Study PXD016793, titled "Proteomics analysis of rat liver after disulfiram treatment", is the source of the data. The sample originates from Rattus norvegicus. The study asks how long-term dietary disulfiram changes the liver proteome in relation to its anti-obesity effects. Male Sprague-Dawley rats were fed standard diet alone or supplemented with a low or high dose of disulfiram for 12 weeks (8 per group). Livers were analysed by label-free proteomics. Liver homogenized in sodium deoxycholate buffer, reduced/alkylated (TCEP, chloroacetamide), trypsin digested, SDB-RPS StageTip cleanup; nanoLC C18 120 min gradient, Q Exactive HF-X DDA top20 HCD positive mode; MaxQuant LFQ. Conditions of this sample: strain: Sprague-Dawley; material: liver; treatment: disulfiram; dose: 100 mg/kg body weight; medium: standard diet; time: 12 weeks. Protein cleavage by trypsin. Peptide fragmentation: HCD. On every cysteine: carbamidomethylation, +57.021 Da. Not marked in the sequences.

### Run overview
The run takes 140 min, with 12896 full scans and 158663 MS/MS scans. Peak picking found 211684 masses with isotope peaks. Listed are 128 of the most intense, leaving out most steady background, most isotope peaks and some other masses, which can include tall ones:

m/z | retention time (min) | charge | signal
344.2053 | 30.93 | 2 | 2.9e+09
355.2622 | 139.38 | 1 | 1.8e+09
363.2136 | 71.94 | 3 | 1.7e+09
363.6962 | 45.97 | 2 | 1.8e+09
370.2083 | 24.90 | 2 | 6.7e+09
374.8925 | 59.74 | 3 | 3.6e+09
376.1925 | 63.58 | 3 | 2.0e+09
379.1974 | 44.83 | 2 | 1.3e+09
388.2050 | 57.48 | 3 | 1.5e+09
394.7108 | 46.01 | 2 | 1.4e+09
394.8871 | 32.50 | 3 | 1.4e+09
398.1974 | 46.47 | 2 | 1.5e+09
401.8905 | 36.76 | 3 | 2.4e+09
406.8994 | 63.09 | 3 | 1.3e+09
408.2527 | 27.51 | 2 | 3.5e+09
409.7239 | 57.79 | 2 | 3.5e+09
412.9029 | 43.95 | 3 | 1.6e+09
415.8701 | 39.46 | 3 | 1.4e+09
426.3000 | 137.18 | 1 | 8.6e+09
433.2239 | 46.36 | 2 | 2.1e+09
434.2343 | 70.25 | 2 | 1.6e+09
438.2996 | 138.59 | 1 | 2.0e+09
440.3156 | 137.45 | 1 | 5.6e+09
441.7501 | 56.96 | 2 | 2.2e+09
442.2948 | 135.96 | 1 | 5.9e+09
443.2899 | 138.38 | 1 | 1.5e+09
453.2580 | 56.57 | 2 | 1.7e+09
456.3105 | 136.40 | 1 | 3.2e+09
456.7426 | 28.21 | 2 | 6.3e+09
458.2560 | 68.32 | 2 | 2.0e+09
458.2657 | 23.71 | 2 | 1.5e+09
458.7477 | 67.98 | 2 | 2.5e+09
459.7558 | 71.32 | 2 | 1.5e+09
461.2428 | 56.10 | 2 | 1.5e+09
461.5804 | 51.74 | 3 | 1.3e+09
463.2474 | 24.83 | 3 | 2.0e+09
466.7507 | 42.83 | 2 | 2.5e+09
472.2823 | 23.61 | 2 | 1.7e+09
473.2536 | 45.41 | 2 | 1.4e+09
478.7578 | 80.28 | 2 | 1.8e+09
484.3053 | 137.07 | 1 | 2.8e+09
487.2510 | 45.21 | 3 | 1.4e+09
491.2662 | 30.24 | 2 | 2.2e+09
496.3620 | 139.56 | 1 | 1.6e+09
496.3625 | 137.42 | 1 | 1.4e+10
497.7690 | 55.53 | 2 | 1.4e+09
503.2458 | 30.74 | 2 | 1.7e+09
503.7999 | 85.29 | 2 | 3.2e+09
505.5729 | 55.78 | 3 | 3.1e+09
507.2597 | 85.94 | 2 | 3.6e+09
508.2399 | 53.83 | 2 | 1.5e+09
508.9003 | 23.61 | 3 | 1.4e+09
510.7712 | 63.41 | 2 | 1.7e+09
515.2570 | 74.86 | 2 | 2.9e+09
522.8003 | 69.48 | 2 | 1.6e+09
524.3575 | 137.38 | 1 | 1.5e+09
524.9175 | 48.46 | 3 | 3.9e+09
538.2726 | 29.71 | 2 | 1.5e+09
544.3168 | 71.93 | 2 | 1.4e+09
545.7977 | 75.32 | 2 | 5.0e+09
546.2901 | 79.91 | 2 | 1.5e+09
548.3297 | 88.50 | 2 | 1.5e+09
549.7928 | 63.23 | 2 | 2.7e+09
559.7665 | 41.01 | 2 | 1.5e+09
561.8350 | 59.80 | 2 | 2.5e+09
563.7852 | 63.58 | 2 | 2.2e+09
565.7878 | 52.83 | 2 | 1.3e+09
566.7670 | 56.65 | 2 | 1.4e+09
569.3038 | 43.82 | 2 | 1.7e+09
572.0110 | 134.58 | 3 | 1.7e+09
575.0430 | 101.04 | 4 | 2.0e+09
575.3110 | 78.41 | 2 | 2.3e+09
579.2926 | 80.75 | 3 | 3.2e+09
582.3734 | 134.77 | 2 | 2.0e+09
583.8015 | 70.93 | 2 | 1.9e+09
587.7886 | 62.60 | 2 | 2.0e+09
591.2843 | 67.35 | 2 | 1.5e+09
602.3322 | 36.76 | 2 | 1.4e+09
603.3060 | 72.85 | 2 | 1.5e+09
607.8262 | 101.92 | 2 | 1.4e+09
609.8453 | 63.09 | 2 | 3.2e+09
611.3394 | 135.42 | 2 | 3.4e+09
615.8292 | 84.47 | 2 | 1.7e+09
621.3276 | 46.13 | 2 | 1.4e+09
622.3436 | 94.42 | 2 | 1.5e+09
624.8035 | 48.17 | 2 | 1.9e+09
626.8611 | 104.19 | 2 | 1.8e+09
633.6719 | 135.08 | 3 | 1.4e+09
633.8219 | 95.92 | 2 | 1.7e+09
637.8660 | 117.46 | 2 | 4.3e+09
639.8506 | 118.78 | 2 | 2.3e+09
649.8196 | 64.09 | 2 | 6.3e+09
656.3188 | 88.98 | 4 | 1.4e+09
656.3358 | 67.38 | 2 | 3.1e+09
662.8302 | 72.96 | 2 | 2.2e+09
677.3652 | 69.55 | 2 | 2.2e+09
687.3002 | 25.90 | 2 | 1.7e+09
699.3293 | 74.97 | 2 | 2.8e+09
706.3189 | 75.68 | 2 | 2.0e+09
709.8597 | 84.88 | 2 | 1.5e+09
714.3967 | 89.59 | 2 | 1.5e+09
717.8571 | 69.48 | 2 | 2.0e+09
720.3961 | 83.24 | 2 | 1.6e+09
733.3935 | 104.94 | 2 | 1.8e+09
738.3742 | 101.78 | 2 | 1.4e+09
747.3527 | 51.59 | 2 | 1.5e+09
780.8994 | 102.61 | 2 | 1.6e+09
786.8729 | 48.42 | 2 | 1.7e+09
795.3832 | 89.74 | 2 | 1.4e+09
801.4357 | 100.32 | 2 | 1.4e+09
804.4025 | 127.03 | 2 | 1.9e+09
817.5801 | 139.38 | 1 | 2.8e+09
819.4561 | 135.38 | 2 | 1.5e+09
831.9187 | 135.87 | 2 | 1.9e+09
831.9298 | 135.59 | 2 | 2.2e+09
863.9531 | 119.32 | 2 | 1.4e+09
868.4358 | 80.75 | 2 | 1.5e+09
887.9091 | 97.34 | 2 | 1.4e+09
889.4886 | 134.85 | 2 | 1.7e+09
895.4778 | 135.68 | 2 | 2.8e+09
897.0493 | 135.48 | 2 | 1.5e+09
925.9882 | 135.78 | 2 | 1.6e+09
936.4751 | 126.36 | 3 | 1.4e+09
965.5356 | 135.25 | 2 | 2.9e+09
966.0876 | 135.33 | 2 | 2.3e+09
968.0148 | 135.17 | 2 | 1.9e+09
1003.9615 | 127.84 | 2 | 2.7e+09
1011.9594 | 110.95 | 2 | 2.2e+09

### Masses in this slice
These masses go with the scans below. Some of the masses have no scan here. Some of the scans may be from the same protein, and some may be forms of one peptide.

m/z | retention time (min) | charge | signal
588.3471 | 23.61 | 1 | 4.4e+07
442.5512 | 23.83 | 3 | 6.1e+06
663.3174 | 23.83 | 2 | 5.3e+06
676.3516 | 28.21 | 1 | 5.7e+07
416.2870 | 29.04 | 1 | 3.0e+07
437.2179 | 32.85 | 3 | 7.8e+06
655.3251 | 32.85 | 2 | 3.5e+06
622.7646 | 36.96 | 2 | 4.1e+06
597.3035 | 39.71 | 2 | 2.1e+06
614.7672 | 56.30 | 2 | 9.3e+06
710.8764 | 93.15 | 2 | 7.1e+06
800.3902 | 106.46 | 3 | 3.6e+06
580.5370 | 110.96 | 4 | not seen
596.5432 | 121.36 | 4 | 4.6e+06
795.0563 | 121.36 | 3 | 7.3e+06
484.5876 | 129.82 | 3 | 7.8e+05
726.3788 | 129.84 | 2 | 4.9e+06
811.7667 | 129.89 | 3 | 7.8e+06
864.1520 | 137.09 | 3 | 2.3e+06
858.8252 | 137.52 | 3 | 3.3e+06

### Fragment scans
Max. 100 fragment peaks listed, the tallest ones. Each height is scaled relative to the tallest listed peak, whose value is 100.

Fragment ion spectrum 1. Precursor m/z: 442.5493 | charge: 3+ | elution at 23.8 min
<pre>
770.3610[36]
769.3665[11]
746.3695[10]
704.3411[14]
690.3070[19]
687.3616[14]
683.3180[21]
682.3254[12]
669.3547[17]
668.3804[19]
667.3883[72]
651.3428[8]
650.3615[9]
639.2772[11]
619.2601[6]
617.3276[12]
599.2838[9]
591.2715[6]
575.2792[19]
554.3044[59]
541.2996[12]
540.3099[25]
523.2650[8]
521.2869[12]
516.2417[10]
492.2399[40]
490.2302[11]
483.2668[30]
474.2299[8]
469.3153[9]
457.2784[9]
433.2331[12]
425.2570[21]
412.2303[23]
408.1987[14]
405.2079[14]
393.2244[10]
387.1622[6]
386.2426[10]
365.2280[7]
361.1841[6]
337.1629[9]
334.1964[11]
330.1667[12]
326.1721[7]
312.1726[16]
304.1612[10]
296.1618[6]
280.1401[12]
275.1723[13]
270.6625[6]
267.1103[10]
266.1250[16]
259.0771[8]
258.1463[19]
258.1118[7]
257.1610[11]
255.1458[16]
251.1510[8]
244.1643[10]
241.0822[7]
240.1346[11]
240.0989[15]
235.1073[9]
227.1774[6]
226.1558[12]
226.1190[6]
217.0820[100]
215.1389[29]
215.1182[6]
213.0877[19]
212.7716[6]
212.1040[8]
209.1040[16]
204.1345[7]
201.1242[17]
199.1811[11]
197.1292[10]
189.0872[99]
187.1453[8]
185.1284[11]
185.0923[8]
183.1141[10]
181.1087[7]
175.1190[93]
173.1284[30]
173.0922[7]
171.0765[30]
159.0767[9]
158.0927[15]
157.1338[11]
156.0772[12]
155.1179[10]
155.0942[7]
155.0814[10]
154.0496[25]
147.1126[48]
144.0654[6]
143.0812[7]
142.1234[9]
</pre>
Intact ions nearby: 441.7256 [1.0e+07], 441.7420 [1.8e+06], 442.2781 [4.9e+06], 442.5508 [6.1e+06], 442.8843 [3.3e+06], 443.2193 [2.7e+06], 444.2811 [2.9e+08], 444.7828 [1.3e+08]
Assignments: 158.0927: y1-NH3, 175.1190: y1, 270.6625: b6-H2O^2, 304.1612: y2, 386.2426: b4, 405.2079: y3, 457.2784: b5, 474.2299: y4-H2O, 492.2399: y4, 540.3099: b6-H2O, 541.2996: b6-NH3, 575.2792: y5-CH4SO, 599.2838: y11^2, 639.2772: y5, 669.3547: b7-H2O, 687.3616: b7
Candidate: KGTVATEM(ox)STER
Reliability: almost certain, 99%
Alternative assignments: none

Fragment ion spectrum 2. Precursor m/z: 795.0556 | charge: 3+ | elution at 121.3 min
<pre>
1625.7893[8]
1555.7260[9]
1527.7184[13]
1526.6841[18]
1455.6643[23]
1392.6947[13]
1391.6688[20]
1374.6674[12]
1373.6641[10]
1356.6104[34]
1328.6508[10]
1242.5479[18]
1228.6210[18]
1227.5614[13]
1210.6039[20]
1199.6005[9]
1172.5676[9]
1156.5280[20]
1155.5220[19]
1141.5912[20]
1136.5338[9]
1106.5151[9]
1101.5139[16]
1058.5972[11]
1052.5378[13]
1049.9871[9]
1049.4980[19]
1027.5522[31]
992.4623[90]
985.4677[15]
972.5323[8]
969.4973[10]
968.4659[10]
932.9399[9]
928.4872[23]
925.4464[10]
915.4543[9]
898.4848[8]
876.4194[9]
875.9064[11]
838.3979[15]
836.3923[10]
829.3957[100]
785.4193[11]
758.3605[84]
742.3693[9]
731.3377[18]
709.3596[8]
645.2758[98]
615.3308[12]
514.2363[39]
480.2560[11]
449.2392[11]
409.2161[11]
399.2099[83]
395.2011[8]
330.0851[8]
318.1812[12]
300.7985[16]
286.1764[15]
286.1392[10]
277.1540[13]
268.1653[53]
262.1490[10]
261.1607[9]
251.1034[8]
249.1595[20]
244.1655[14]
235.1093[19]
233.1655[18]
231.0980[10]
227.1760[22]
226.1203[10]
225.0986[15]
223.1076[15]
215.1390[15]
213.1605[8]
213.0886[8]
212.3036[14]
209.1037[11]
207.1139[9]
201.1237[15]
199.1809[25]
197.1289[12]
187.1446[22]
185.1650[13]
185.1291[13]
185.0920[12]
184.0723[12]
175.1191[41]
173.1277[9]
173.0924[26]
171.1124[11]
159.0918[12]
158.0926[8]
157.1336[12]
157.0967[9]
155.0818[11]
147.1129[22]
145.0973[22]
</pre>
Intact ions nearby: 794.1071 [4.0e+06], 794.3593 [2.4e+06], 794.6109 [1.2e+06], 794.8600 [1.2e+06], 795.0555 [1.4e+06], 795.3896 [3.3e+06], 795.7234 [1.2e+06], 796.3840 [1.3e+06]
Assignments: 145.0973: a2, 155.0818: b2-H2O, 157.1336: int(AL-CO), 158.0926: y1-NH3, 171.1124: int(AV), 173.0924: b2, 173.1277: int(LS-CO), 175.1191: y1, 185.1291: int(AL), 187.1446: int(TL-CO), 197.1289: int(TL-H2O), 201.1237: int(LS), 207.1139: int(YA-CO), 209.1037: int(HA), 215.1390: int(TL), 223.1076: int(SY-CO), 225.0986: int(SH), 235.1093: int(YA), 249.1595: int(LY-CO), 251.1034: int(SY), 262.1490: y2, 268.1653: b3-H2O, 277.1540: int(LY), 286.1764: b3, 395.2011: int(SHAV), 399.2099: y3, 409.2161: int(ALSH), 449.2392: b4, 514.2363: y4, 645.2758: y5, 758.3605: y6, 829.3957: y7, 875.9064: y15^2, 928.4872: b9, 992.4623: y8, 1027.5522: b10, 1049.4980: y18^2, 1141.5912: b11, 1155.5220: y9, 1156.5280: y9 iso1, 1210.6039: b12-H2O, 1228.6210: b12, 1242.5479: y10, 1356.6104: y11, 1373.6641: b13-H2O, 1374.6674: b13-NH3, 1391.6688: b13, 1455.6643: y12, 1526.6841: y13, 1625.7893: b15
Candidate: ATLYALSHAVNSYYAIMDHSR
Reliability: almost certain, 99%
Alternative assignments: none

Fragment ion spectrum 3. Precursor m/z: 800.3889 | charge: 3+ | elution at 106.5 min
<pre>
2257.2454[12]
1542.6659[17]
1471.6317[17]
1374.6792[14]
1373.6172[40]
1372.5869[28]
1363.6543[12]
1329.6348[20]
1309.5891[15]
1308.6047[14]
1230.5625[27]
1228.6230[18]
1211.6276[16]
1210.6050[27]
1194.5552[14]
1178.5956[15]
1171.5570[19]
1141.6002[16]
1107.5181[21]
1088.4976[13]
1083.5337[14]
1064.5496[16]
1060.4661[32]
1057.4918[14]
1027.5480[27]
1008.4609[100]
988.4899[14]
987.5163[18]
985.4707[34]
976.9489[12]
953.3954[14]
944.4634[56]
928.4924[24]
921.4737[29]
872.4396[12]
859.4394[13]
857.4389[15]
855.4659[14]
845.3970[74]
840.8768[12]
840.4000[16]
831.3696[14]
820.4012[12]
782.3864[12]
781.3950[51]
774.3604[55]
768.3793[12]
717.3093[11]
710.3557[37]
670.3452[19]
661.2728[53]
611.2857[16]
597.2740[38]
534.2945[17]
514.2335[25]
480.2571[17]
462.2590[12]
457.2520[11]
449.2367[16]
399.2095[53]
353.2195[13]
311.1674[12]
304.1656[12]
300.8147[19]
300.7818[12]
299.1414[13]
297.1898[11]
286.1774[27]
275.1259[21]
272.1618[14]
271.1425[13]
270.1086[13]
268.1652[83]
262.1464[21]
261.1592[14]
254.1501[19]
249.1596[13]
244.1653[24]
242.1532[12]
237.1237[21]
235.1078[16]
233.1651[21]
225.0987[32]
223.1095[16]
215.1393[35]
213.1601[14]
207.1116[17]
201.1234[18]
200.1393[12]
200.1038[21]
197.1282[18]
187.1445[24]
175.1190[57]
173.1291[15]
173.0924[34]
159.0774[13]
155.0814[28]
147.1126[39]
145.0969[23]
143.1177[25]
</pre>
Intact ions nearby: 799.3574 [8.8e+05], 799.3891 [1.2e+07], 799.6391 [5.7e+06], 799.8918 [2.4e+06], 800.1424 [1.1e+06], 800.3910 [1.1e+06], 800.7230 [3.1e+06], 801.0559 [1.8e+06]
Relative to scan 2, the neutral mass is about 16.00 Da heavier. Recurring here: that scan's b9, b10, b11, b12, y1, y2, y3 and y4. Moved by the same mass: that scan's y5 to 661.2728, y6 to 774.3604, y7 to 845.3970, y8 to 1008.4609, y11 to 1372.5869.
Assignments: 145.0969: a2, 155.0814: b2-H2O, 173.0924: b2, 175.1190: y1, 254.1501: int(ALS-H2O), 262.1464: y2, 268.1652: b3-H2O, 272.1618: int(ALS), 286.1774: b3, 399.2095: y3, 449.2367: b4, 514.2335: y4, 597.2740: y5-CH4SO, 661.2728: y5, 710.3557: y6-CH4SO, 774.3604: y6, 781.3950: y7-CH4SO, 831.3696: y14-H2O^2, 840.4000: y14^2, 845.3970: y7, 857.4389: b8, 928.4924: b9, 944.4634: y8-CH4SO, 1008.4609: y8, 1027.5480: b10, 1057.4918: y18^2, 1107.5181: y9-CH4SO, 1141.6002: b11, 1194.5552: y10-CH4SO, 1210.6050: b12-H2O, 1211.6276: b12-NH3, 1228.6230: b12, 1308.6047: y11-CH4SO, 1372.5869: y11, 1374.6792: b13-NH3
Candidate: ATLYALSHAVNSYYAIM(ox)DHSR
Reliability: almost certain, 99%
Alternative assignments: none

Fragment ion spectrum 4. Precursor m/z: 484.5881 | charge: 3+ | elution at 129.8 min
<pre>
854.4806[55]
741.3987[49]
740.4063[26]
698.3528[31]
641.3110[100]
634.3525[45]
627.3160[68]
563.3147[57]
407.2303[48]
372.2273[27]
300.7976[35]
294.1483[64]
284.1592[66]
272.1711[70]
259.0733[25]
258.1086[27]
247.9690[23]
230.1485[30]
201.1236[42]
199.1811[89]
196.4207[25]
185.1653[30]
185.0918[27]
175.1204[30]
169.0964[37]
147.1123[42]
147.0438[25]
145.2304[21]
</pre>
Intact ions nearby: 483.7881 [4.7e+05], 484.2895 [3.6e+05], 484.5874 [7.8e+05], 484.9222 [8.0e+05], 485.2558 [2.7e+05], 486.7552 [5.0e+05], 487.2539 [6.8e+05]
Assignments: 147.1123: y1, 185.0918: b2, 230.1485: y2-CH4SO, 284.1592: b3, 294.1483: y2, 407.2303: y3, 563.3147: y5-CH4SO, 627.3160: y5, 634.3525: y6-CH4SO, 641.3110: b6, 698.3528: y6
Candidate: SPVLEDIAGYLM(ox)K
Reliability: almost certain, 99%
Alternative assignments: none

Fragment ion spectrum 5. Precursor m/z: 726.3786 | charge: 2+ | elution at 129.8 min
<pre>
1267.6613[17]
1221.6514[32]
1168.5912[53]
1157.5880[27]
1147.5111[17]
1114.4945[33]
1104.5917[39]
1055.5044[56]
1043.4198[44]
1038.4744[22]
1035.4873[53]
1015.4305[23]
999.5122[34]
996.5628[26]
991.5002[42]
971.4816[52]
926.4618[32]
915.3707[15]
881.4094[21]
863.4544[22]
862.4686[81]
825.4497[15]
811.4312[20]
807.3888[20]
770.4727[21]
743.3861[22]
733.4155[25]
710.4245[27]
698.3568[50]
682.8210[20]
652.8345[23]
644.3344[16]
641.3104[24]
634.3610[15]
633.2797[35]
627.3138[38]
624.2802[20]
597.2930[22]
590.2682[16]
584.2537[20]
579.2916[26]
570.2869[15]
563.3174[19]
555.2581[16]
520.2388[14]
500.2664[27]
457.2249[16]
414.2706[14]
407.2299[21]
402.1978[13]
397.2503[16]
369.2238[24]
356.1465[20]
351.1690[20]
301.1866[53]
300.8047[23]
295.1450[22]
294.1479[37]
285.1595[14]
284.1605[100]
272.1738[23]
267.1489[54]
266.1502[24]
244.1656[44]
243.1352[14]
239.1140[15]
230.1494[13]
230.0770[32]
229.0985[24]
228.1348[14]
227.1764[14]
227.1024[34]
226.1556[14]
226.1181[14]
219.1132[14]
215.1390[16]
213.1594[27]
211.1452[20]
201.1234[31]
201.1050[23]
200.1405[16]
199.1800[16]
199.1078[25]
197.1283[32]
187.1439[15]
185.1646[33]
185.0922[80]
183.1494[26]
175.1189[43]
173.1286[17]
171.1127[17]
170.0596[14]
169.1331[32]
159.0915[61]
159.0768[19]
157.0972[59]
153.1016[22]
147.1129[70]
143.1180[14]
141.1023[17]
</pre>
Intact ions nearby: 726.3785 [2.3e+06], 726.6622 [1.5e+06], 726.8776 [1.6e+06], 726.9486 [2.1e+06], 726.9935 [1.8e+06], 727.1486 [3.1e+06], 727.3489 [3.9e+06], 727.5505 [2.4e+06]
The same neutral mass as scan 4, in a different charge state and at about the same time. Recurring here: that scan's b2, b3, b6, y1, y2, y3, y5 and y6.
Assignments: 147.1129: y1, 157.0972: a2, 185.0922: b2, 230.1494: y2-CH4SO, 266.1502: b3-H2O, 284.1605: b3, 294.1479: y2, 397.2503: b4, 407.2299: y3, 563.3174: y5-CH4SO, 570.2869: y4, 627.3138: y5, 641.3104: b6, 698.3568: y6, 811.4312: y7, 825.4497: b8, 862.4686: y8-CH4SO, 926.4618: y8, 1038.4744: y9-NH3, 1055.5044: y9, 1104.5917: y10-CH4SO, 1168.5912: y10, 1267.6613: y11
Candidate: SPVLEDIAGYLM(ox)K
Reliability: almost certain, 99%
Alternative assignments: none

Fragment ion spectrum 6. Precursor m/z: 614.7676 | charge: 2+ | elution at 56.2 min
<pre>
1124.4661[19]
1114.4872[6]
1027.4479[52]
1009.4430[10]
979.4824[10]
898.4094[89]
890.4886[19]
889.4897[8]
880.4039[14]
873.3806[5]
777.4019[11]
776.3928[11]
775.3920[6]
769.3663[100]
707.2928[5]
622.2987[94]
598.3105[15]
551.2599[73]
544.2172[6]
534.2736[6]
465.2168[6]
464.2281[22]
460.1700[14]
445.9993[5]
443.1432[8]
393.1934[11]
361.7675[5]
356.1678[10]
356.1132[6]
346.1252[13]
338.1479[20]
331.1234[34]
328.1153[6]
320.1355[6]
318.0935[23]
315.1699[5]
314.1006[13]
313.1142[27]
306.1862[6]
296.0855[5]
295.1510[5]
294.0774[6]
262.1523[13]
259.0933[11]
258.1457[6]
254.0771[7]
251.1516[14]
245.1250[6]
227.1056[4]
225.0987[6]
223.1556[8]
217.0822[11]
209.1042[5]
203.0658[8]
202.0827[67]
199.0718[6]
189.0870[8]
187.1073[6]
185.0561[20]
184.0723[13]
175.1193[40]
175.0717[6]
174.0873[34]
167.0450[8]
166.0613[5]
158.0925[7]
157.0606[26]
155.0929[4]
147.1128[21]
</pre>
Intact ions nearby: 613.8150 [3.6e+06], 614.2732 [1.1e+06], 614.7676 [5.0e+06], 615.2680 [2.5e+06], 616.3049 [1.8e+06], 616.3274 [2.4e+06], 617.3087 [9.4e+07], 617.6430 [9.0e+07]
Assignments: 158.0925: y1-NH3, 174.0873: a2, 175.1193: y1, 184.0723: b2-H2O, 185.0561: b2-NH3, 189.0870: int(SE-CO), 199.0718: int(SE-H2O), 202.0827: b2, 217.0822: int(SE), 245.1250: y2-NH3, 259.0933: int(EE), 262.1523: y2, 313.1142: b3-H2O, 314.1006: b3-NH3, 328.1153: int(SEE-H2O), 331.1234: b3, 346.1252: int(SEE), 393.1934: y3, 443.1432: b4-NH3, 460.1700: b4, 464.2281: y4, 551.2599: y5, 622.2987: y6, 769.3663: y7, 880.4039: y8-H2O, 898.4094: y8, 1009.4430: y9-H2O, 1027.4479: y9, 1114.4872: y10
Candidate: NSEEFASAMSR
Reliability: almost certain, 99%
Alternative assignments: none

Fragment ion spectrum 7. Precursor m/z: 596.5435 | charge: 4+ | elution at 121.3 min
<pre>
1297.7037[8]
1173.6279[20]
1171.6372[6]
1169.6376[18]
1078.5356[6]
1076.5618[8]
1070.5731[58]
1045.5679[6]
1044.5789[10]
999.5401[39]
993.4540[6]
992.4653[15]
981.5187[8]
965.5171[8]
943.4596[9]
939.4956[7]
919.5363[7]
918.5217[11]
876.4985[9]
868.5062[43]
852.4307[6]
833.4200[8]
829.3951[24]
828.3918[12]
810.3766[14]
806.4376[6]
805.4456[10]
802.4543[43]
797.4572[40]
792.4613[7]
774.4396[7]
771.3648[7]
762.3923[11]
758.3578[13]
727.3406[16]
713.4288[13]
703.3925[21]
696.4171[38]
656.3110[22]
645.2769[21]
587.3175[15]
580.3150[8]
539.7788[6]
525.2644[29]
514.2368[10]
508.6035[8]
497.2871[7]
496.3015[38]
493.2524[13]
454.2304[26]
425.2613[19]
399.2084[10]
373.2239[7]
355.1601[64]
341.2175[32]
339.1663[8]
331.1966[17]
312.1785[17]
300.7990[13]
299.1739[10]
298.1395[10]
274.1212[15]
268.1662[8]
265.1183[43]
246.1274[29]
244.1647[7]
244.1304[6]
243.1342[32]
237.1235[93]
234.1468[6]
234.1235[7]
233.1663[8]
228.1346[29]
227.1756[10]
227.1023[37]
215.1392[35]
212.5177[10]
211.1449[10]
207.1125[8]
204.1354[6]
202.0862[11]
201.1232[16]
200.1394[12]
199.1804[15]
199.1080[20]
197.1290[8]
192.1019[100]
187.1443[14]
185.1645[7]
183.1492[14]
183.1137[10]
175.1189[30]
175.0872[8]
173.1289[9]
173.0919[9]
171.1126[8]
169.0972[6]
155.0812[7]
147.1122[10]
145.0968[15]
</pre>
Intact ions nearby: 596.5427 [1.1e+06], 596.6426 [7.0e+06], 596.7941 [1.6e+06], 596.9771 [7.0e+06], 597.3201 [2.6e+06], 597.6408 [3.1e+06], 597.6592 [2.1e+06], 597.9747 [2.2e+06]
The same neutral mass as scan 2, in a different charge state and at about the same time. The peaks in common include scan 2's b2, y1, y3, y4, y5, y6, y7 and y8.
Assignments: 145.0968: a2, 155.0812: b2-H2O, 173.0919: b2, 175.1189: y1, 268.1662: b3-H2O, 399.2084: y3, 514.2368: y4, 645.2769: y5, 758.3578: y6, 771.3648: y20^3, 829.3951: y7, 992.4653: y8
Candidate: ATLYALSHAVNSYYAIMDHSR
Reliability: highly likely, 90%
Alternative assignments: none
Further peaks fit a co-eluting peptide: YTPEQVAMATVTALHR (3+), giving 265.1183: b2, 312.1785: y2, 425.2613: y3, 496.3015: y4, 696.4171: y6, 797.4572: y7, 999.5401: y9, 1070.5731: y10, 1169.6376: y11, 1297.7037: y12

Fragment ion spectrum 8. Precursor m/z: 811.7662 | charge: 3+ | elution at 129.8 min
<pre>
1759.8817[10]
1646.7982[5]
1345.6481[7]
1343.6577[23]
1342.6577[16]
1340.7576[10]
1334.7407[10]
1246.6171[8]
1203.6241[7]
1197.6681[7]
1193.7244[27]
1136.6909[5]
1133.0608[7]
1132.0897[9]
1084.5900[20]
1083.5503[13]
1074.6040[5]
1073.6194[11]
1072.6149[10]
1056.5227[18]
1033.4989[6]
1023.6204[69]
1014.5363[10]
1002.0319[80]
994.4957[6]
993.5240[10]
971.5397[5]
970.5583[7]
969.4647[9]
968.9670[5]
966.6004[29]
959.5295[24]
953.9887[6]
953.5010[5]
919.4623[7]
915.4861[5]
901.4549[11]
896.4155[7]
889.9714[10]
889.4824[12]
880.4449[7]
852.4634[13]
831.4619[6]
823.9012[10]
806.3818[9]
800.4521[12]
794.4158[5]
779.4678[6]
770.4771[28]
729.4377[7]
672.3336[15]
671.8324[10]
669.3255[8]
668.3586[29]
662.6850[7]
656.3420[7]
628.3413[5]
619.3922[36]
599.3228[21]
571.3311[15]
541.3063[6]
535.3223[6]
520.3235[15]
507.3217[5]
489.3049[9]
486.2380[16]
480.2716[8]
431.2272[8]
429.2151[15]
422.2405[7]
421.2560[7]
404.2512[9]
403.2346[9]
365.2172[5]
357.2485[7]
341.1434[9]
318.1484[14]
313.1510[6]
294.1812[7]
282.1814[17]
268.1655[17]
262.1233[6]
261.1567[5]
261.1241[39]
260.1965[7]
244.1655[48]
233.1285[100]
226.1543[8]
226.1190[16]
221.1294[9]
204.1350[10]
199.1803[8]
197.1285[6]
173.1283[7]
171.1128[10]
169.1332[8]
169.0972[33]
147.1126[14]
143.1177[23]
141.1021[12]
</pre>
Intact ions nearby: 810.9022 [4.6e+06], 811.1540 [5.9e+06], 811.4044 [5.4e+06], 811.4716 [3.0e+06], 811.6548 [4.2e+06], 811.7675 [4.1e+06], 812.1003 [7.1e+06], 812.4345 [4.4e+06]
Assignments: 143.1177: a2, 147.1126: y1, 171.1128: b2, 226.1543: y2-H2O, 244.1655: y2, 268.1655: b3, 313.1510: int(PQS), 357.2485: y3, 403.2346: a4, 431.2272: b4, 486.2380: int(PYPQ), 628.3413: a6, 656.3420: b6, 800.4521: y7, 889.4824: y16^2, 953.5010: y17^2, 970.5583: y9, 993.5240: y18-NH3^2, 1002.0319: y18^2, 1083.5503: y19^2, 1084.5900: y10, 1132.0897: y20^2, 1197.6681: y11, 1334.7407: y12
Candidate: GLPYPQSLQDHLNGLSELNLPK
Reliability: almost certain, 99%
Alternative assignments: none

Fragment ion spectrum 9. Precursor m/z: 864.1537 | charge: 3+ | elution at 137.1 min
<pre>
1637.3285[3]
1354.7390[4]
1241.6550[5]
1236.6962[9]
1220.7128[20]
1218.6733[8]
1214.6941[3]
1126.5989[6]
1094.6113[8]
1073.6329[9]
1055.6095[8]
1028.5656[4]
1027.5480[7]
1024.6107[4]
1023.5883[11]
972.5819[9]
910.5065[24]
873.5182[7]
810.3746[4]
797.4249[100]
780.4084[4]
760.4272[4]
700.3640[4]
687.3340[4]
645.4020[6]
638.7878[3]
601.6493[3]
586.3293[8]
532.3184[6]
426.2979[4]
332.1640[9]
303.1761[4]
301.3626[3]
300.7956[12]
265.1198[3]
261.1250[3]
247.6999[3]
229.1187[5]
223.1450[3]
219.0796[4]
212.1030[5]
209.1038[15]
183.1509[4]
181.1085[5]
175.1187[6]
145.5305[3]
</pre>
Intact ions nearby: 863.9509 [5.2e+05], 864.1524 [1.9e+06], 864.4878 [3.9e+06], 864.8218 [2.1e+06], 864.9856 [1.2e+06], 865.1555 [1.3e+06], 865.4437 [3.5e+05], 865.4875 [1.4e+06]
Assignments: 175.1187: y1, 181.1085: a2, 209.1038: b2, 212.1030: int(PN), 219.0796: int(M(ox)A), 229.1187: int(ID), 261.1250: int(LM(ox)), 303.1761: y2, 332.1640: int(LM(ox)A), 532.3184: b5, 586.3293: y5, 645.4020: b6, 700.3640: y6, 760.4272: b7, 780.4084: y7-NH3, 797.4249: y7, 873.5182: b8, 910.5065: y8, 972.5819: b9, 1023.5883: y9, 1055.6095: b10-H2O, 1073.6329: b10, 1094.6113: y10, 1218.6733: b11-H2O, 1236.6962: b11, 1241.6550: y11, 1354.7390: y12
Candidate: AHPLLIDIVTYLM(ox)ALIPNPSVQR
Reliability: almost certain, 99%
Alternative assignments: none

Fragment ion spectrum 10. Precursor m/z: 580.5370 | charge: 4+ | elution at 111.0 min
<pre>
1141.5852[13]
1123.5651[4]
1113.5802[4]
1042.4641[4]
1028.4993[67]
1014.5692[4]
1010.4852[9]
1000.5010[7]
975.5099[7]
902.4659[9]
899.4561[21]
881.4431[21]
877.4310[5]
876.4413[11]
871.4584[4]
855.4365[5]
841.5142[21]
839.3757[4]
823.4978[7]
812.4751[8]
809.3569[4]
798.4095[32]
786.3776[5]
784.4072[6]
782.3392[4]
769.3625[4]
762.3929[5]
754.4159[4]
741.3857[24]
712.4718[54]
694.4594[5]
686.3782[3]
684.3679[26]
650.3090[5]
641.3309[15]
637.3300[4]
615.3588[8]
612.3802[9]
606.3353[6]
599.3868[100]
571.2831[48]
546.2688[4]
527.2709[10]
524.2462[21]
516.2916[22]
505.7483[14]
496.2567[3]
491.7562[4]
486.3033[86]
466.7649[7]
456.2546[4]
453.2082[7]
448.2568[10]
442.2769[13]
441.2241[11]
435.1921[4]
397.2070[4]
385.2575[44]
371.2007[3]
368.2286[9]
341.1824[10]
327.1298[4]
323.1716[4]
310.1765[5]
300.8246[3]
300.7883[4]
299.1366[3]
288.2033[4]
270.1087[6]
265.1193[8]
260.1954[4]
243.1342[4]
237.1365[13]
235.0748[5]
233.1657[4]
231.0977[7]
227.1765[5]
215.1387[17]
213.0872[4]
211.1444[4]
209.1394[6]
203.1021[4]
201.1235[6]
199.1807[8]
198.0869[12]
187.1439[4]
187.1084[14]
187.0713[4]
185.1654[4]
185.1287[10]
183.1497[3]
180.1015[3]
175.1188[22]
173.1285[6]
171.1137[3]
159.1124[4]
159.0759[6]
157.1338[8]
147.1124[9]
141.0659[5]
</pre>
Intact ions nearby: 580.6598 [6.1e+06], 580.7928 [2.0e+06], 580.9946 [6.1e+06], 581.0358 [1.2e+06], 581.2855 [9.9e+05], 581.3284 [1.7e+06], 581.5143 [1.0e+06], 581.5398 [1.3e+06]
Assignments: 147.1124: y1, 209.1394: a2, 237.1365: b2, 310.1765: y2, 397.2070: y3, 435.1921: b4-H2O, 453.2082: b4, 524.2462: b5, 546.2688: y18^4, 637.3300: b6, 641.3309: y5, 754.4159: y6, 1014.5692: y8
Candidate: HVSEAICNEQHLFLPFSYK
Reliability: highly likely, 90%
Alternative assignments: none
Further peaks fit a co-eluting peptide: RLDADLGGTEILTPLR (3+), giving 175.1188: y1, 288.2033: y2, 385.2575: y3, 456.2546: b4, 486.3033: y4, 571.2831: b5, 599.3868: y5, 684.3679: b6, 712.4718: y6, 741.3857: b7, 798.4095: b8, 841.5142: y7, 899.4561: b9, 1028.4993: b10, 1141.5852: b11

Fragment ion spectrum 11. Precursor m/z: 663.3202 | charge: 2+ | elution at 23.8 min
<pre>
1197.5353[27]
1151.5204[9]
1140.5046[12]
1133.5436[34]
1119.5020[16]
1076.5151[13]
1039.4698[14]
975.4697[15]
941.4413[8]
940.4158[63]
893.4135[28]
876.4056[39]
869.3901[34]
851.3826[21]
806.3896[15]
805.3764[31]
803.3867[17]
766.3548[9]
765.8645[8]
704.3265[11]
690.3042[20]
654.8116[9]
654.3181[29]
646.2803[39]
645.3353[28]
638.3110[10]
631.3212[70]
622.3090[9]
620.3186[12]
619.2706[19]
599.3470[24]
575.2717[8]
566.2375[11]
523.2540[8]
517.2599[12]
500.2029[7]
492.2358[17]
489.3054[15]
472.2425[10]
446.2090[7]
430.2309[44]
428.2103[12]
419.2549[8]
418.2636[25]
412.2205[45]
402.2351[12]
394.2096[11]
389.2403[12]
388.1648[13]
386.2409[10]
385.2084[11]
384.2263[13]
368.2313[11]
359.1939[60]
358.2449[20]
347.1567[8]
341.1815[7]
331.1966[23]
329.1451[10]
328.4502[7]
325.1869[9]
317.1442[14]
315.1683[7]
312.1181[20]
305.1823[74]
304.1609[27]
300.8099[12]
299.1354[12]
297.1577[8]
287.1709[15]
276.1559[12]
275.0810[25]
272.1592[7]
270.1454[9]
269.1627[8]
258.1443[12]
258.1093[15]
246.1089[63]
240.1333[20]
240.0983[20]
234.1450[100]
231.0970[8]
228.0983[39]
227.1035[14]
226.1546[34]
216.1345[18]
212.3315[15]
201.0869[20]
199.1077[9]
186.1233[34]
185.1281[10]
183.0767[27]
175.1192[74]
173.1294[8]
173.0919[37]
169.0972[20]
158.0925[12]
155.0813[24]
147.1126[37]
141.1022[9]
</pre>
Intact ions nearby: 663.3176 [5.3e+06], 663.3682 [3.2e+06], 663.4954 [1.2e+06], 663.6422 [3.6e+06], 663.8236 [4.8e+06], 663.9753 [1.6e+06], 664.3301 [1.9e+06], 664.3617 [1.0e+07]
The same neutral mass as scan 1, in a different charge state and at about the same time. Recurring here: that scan's b4, y1, y2 and y4.
Assignments: 158.0925: y1-NH3, 169.0972: b2-NH3, 175.1192: y1, 186.1233: b2, 269.1627: b3-H2O, 270.1454: b3-NH3, 287.1709: b3, 304.1609: y2, 358.2449: a4, 368.2313: b4-H2O, 386.2409: b4, 492.2358: y4, 631.3212: p-CH4SO^2, 654.3181: p-H2O^2, 654.8116: p-NH3^2, 876.4056: y8-CH4SO, 940.4158: y8, 975.4697: y9-CH4SO, 1039.4698: y9, 1076.5151: y10-CH4SO, 1133.5436: y11-CH4SO, 1140.5046: y10, 1151.5204: b11, 1197.5353: y11
Candidate: KGTVATEM(ox)STER
Reliability: almost certain, 99%
Alternative assignments: none

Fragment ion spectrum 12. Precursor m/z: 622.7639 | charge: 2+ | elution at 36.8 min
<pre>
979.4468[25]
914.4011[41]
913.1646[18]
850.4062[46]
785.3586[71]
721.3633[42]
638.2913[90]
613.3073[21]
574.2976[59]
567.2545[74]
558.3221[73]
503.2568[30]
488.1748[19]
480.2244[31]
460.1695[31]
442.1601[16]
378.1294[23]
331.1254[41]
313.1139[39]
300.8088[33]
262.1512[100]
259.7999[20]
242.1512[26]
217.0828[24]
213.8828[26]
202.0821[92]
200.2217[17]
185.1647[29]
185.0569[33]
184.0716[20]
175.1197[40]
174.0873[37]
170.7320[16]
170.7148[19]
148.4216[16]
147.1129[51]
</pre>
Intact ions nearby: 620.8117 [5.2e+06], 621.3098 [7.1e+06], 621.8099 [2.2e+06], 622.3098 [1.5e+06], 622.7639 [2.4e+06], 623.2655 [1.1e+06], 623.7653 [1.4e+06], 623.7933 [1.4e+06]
Relative to scan 6, the neutral mass is about 15.99 Da heavier. Recurring here: scan 6's b2, b3, b4, y1 and y2. Shifted by that mass: scan 6's y4 to 480.2244, y5 to 567.2545, y6 to 638.2913, y7 to 785.3586, y8 to 914.4011.
Assignments: 174.0873: a2, 175.1197: y1, 184.0716: b2-H2O, 185.0569: b2-NH3, 202.0821: b2, 217.0828: int(SE), 262.1512: y2, 313.1139: b3-H2O, 331.1254: b3, 442.1601: b4-H2O, 460.1695: b4, 480.2244: y4, 503.2568: y5-CH4SO, 567.2545: y5, 574.2976: y6-CH4SO, 638.2913: y6, 721.3633: y7-CH4SO, 785.3586: y7, 850.4062: y8-CH4SO, 914.4011: y8, 979.4468: y9-CH4SO
Candidate: NSEEFASAM(ox)SR
Reliability: almost certain, 99%
Alternative assignments: none

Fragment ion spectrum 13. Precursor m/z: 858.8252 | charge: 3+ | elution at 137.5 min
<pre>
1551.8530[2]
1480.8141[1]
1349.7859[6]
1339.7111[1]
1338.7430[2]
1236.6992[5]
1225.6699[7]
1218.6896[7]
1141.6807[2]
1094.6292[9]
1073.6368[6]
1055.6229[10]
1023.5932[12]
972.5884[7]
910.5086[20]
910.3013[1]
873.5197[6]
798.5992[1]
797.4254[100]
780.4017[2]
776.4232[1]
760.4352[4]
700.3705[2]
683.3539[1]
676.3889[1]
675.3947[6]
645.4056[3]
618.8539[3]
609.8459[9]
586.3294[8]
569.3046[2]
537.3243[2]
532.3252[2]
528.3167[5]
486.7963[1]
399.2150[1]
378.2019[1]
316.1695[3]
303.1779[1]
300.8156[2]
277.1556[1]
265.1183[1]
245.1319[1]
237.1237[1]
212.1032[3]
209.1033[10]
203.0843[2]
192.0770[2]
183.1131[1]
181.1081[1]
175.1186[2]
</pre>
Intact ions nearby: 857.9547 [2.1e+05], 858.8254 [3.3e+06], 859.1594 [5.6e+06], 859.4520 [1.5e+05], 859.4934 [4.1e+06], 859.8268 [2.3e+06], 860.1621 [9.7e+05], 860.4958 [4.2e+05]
Compared with scan 9, this peptide measures about 15.99 Da lighter. Shared peaks include scan 9's y1, y2, y5, y6, y7, y8, y9 and y10. Moved by the same mass: that scan's y11 to 1225.6699, y12 to 1338.7430.
Assignments: 175.1186: y1, 181.1081: a2, 203.0843: int(MA), 209.1033: b2, 212.1032: int(PN), 237.1237: int(TY-CO), 245.1319: int(LM), 265.1183: int(TY), 277.1556: int(YL), 303.1779: y2, 316.1695: int(LMA), 378.2019: int(TYL), 399.2150: y7^2, 486.7963: b9^2, 528.3167: b10-H2O^2, 532.3252: b5, 537.3243: b10^2, 569.3046: y5-NH3, 586.3294: y5, 609.8459: b11-H2O^2, 618.8539: b11^2, 645.4056: b6, 675.3947: b12^2, 683.3539: y6-NH3, 700.3705: y6, 760.4352: b7, 776.4232: b14^2, 780.4017: y7-NH3, 797.4254: y7, 873.5197: b8, 910.5086: y8, 972.5884: b9, 1023.5932: y9, 1055.6229: b10-H2O, 1073.6368: b10, 1094.6292: y10, 1218.6896: b11-H2O, 1225.6699: y11, 1236.6992: b11, 1338.7430: y12, 1349.7859: b12, 1480.8141: b13, 1551.8530: b14
Candidate: AHPLLIDIVTYLMALIPNPSVQR
Reliability: almost certain, 99%
Alternative assignments: none

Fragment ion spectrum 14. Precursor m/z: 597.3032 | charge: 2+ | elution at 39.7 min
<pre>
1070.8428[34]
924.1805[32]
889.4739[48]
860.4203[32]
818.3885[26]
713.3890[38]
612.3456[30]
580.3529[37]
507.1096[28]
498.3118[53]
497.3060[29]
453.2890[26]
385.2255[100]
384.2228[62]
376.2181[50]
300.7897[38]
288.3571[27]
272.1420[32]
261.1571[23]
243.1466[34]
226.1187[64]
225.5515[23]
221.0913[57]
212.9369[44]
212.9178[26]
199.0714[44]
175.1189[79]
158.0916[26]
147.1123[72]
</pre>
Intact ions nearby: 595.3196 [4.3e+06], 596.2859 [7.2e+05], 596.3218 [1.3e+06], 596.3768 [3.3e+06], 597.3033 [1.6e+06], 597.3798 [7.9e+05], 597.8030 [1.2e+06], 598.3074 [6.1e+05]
Assignments: 147.1123: y1, 221.0913: b2, 376.2181: y3, 612.3456: y5, 713.3890: y6, 818.3885: b7, 860.4203: y7
Candidate: YGIM(ox)THVTQK
Reliability: almost certain, 99%
Alternative assignments: none

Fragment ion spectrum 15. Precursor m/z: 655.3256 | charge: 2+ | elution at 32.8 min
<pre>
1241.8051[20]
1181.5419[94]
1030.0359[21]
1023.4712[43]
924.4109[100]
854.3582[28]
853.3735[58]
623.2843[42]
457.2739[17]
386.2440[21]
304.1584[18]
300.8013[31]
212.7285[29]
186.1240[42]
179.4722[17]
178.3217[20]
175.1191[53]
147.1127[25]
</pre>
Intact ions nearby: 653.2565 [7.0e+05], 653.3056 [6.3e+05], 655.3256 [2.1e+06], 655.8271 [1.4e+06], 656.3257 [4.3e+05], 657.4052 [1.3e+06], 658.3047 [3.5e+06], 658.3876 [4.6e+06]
Relative to scan 11, the neutral mass is about 15.99 Da lighter. The peaks in common include scan 11's b2, b4, y1 and y2. Shifted by that mass: that scan's y8 to 924.4109, y9 to 1023.4712, y11 to 1181.5419.
Assignments: 175.1191: y1, 186.1240: b2, 304.1584: y2, 386.2440: b4, 457.2739: b5, 623.2843: y5, 853.3735: y7, 924.4109: y8, 1023.4712: y9, 1181.5419: y11
Candidate: KGTVATEMSTER
Reliability: almost certain, 99%
Alternative assignments: none

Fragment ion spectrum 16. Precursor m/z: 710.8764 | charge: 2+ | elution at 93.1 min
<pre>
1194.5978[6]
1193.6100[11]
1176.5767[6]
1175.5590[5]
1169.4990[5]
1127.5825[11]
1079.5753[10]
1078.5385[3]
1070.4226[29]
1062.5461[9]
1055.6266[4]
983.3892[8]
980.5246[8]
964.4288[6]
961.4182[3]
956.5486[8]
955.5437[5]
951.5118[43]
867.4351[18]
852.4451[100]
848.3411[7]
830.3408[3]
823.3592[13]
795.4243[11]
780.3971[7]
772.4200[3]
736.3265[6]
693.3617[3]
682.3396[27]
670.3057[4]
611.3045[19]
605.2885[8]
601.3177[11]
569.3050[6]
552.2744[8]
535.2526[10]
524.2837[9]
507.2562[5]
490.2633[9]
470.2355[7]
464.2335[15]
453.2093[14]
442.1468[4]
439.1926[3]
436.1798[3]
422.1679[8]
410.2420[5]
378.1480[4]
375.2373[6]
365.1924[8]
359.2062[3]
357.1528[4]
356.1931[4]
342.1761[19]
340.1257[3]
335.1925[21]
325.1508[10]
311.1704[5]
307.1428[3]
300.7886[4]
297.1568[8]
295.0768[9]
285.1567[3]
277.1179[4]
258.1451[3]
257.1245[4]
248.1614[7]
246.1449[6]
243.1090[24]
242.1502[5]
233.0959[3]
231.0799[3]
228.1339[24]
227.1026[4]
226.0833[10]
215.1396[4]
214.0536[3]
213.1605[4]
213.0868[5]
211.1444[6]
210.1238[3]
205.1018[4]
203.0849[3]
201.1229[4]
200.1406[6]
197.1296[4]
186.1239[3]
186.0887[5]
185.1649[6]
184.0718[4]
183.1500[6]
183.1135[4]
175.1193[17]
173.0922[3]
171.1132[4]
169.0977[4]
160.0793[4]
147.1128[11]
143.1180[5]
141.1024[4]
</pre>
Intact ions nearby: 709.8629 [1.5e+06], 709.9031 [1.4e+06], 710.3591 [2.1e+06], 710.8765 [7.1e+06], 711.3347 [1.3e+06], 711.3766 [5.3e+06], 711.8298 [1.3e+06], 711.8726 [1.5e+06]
Assignments: 143.1180: int(GI-CO), 147.1128: y1, 171.1132: int(GI), 200.1406: a3, 210.1238: b3-H2O, 228.1339: b3, 242.1502: int(GLA), 243.1090: int(NQ), 248.1614: y2, 277.1179: int(FE), 285.1567: int(GIN), 325.1508: b4-NH3, 335.1925: y3, 342.1761: b4, 356.1931: int(INQ), 453.2093: b5-NH3, 464.2335: y4, 470.2355: b5, 552.2744: b6-NH3, 569.3050: b6, 611.3045: y5, 682.3396: y6, 795.4243: y7, 852.4451: y8, 951.5118: y9, 1062.5461: y10-NH3, 1079.5753: y10, 1176.5767: y11-NH3, 1193.6100: y11
Candidate: GGINQVGLAFESTK
Reliability: almost certain, 99%
Alternative assignments: none

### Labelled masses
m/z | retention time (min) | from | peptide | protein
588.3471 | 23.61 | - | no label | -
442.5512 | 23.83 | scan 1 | KGTVATEM(ox)STER | Apob
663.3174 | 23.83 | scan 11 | KGTVATEM(ox)STER | Apob
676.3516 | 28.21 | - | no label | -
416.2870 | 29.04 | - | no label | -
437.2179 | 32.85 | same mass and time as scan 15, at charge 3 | KGTVATEMSTER | Apob
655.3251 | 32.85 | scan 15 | KGTVATEMSTER | Apob
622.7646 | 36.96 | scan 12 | NSEEFASAM(ox)SR | Apob
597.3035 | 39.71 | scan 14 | YGIM(ox)THVTQK | Apob
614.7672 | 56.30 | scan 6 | NSEEFASAMSR | Apob
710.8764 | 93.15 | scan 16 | GGINQVGLAFESTK | Apob
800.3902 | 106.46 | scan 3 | ATLYALSHAVNSYYAIM(ox)DHSR | Apob
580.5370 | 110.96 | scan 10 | HVSEAICNEQHLFLPFSYK | Apob
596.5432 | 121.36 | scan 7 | ATLYALSHAVNSYYAIMDHSR | Apob
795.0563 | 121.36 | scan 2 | ATLYALSHAVNSYYAIMDHSR | Apob
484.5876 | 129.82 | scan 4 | SPVLEDIAGYLM(ox)K | Apob
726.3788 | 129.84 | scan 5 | SPVLEDIAGYLM(ox)K | Apob
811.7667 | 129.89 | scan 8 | GLPYPQSLQDHLNGLSELNLPK | a variant or close relative of Apob
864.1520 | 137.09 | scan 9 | AHPLLIDIVTYLM(ox)ALIPNPSVQR | Apob
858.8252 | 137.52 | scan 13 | AHPLLIDIVTYLMALIPNPSVQR | Apob

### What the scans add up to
- Scans 1, 2, 3, 4, 5, 6, 7, 8, 9, 10, 11, 12, 13, 14, 15 and 16: 9 peptides of Apolipoprotein B-100 (Apob, Q7TMA5) or of its close relatives.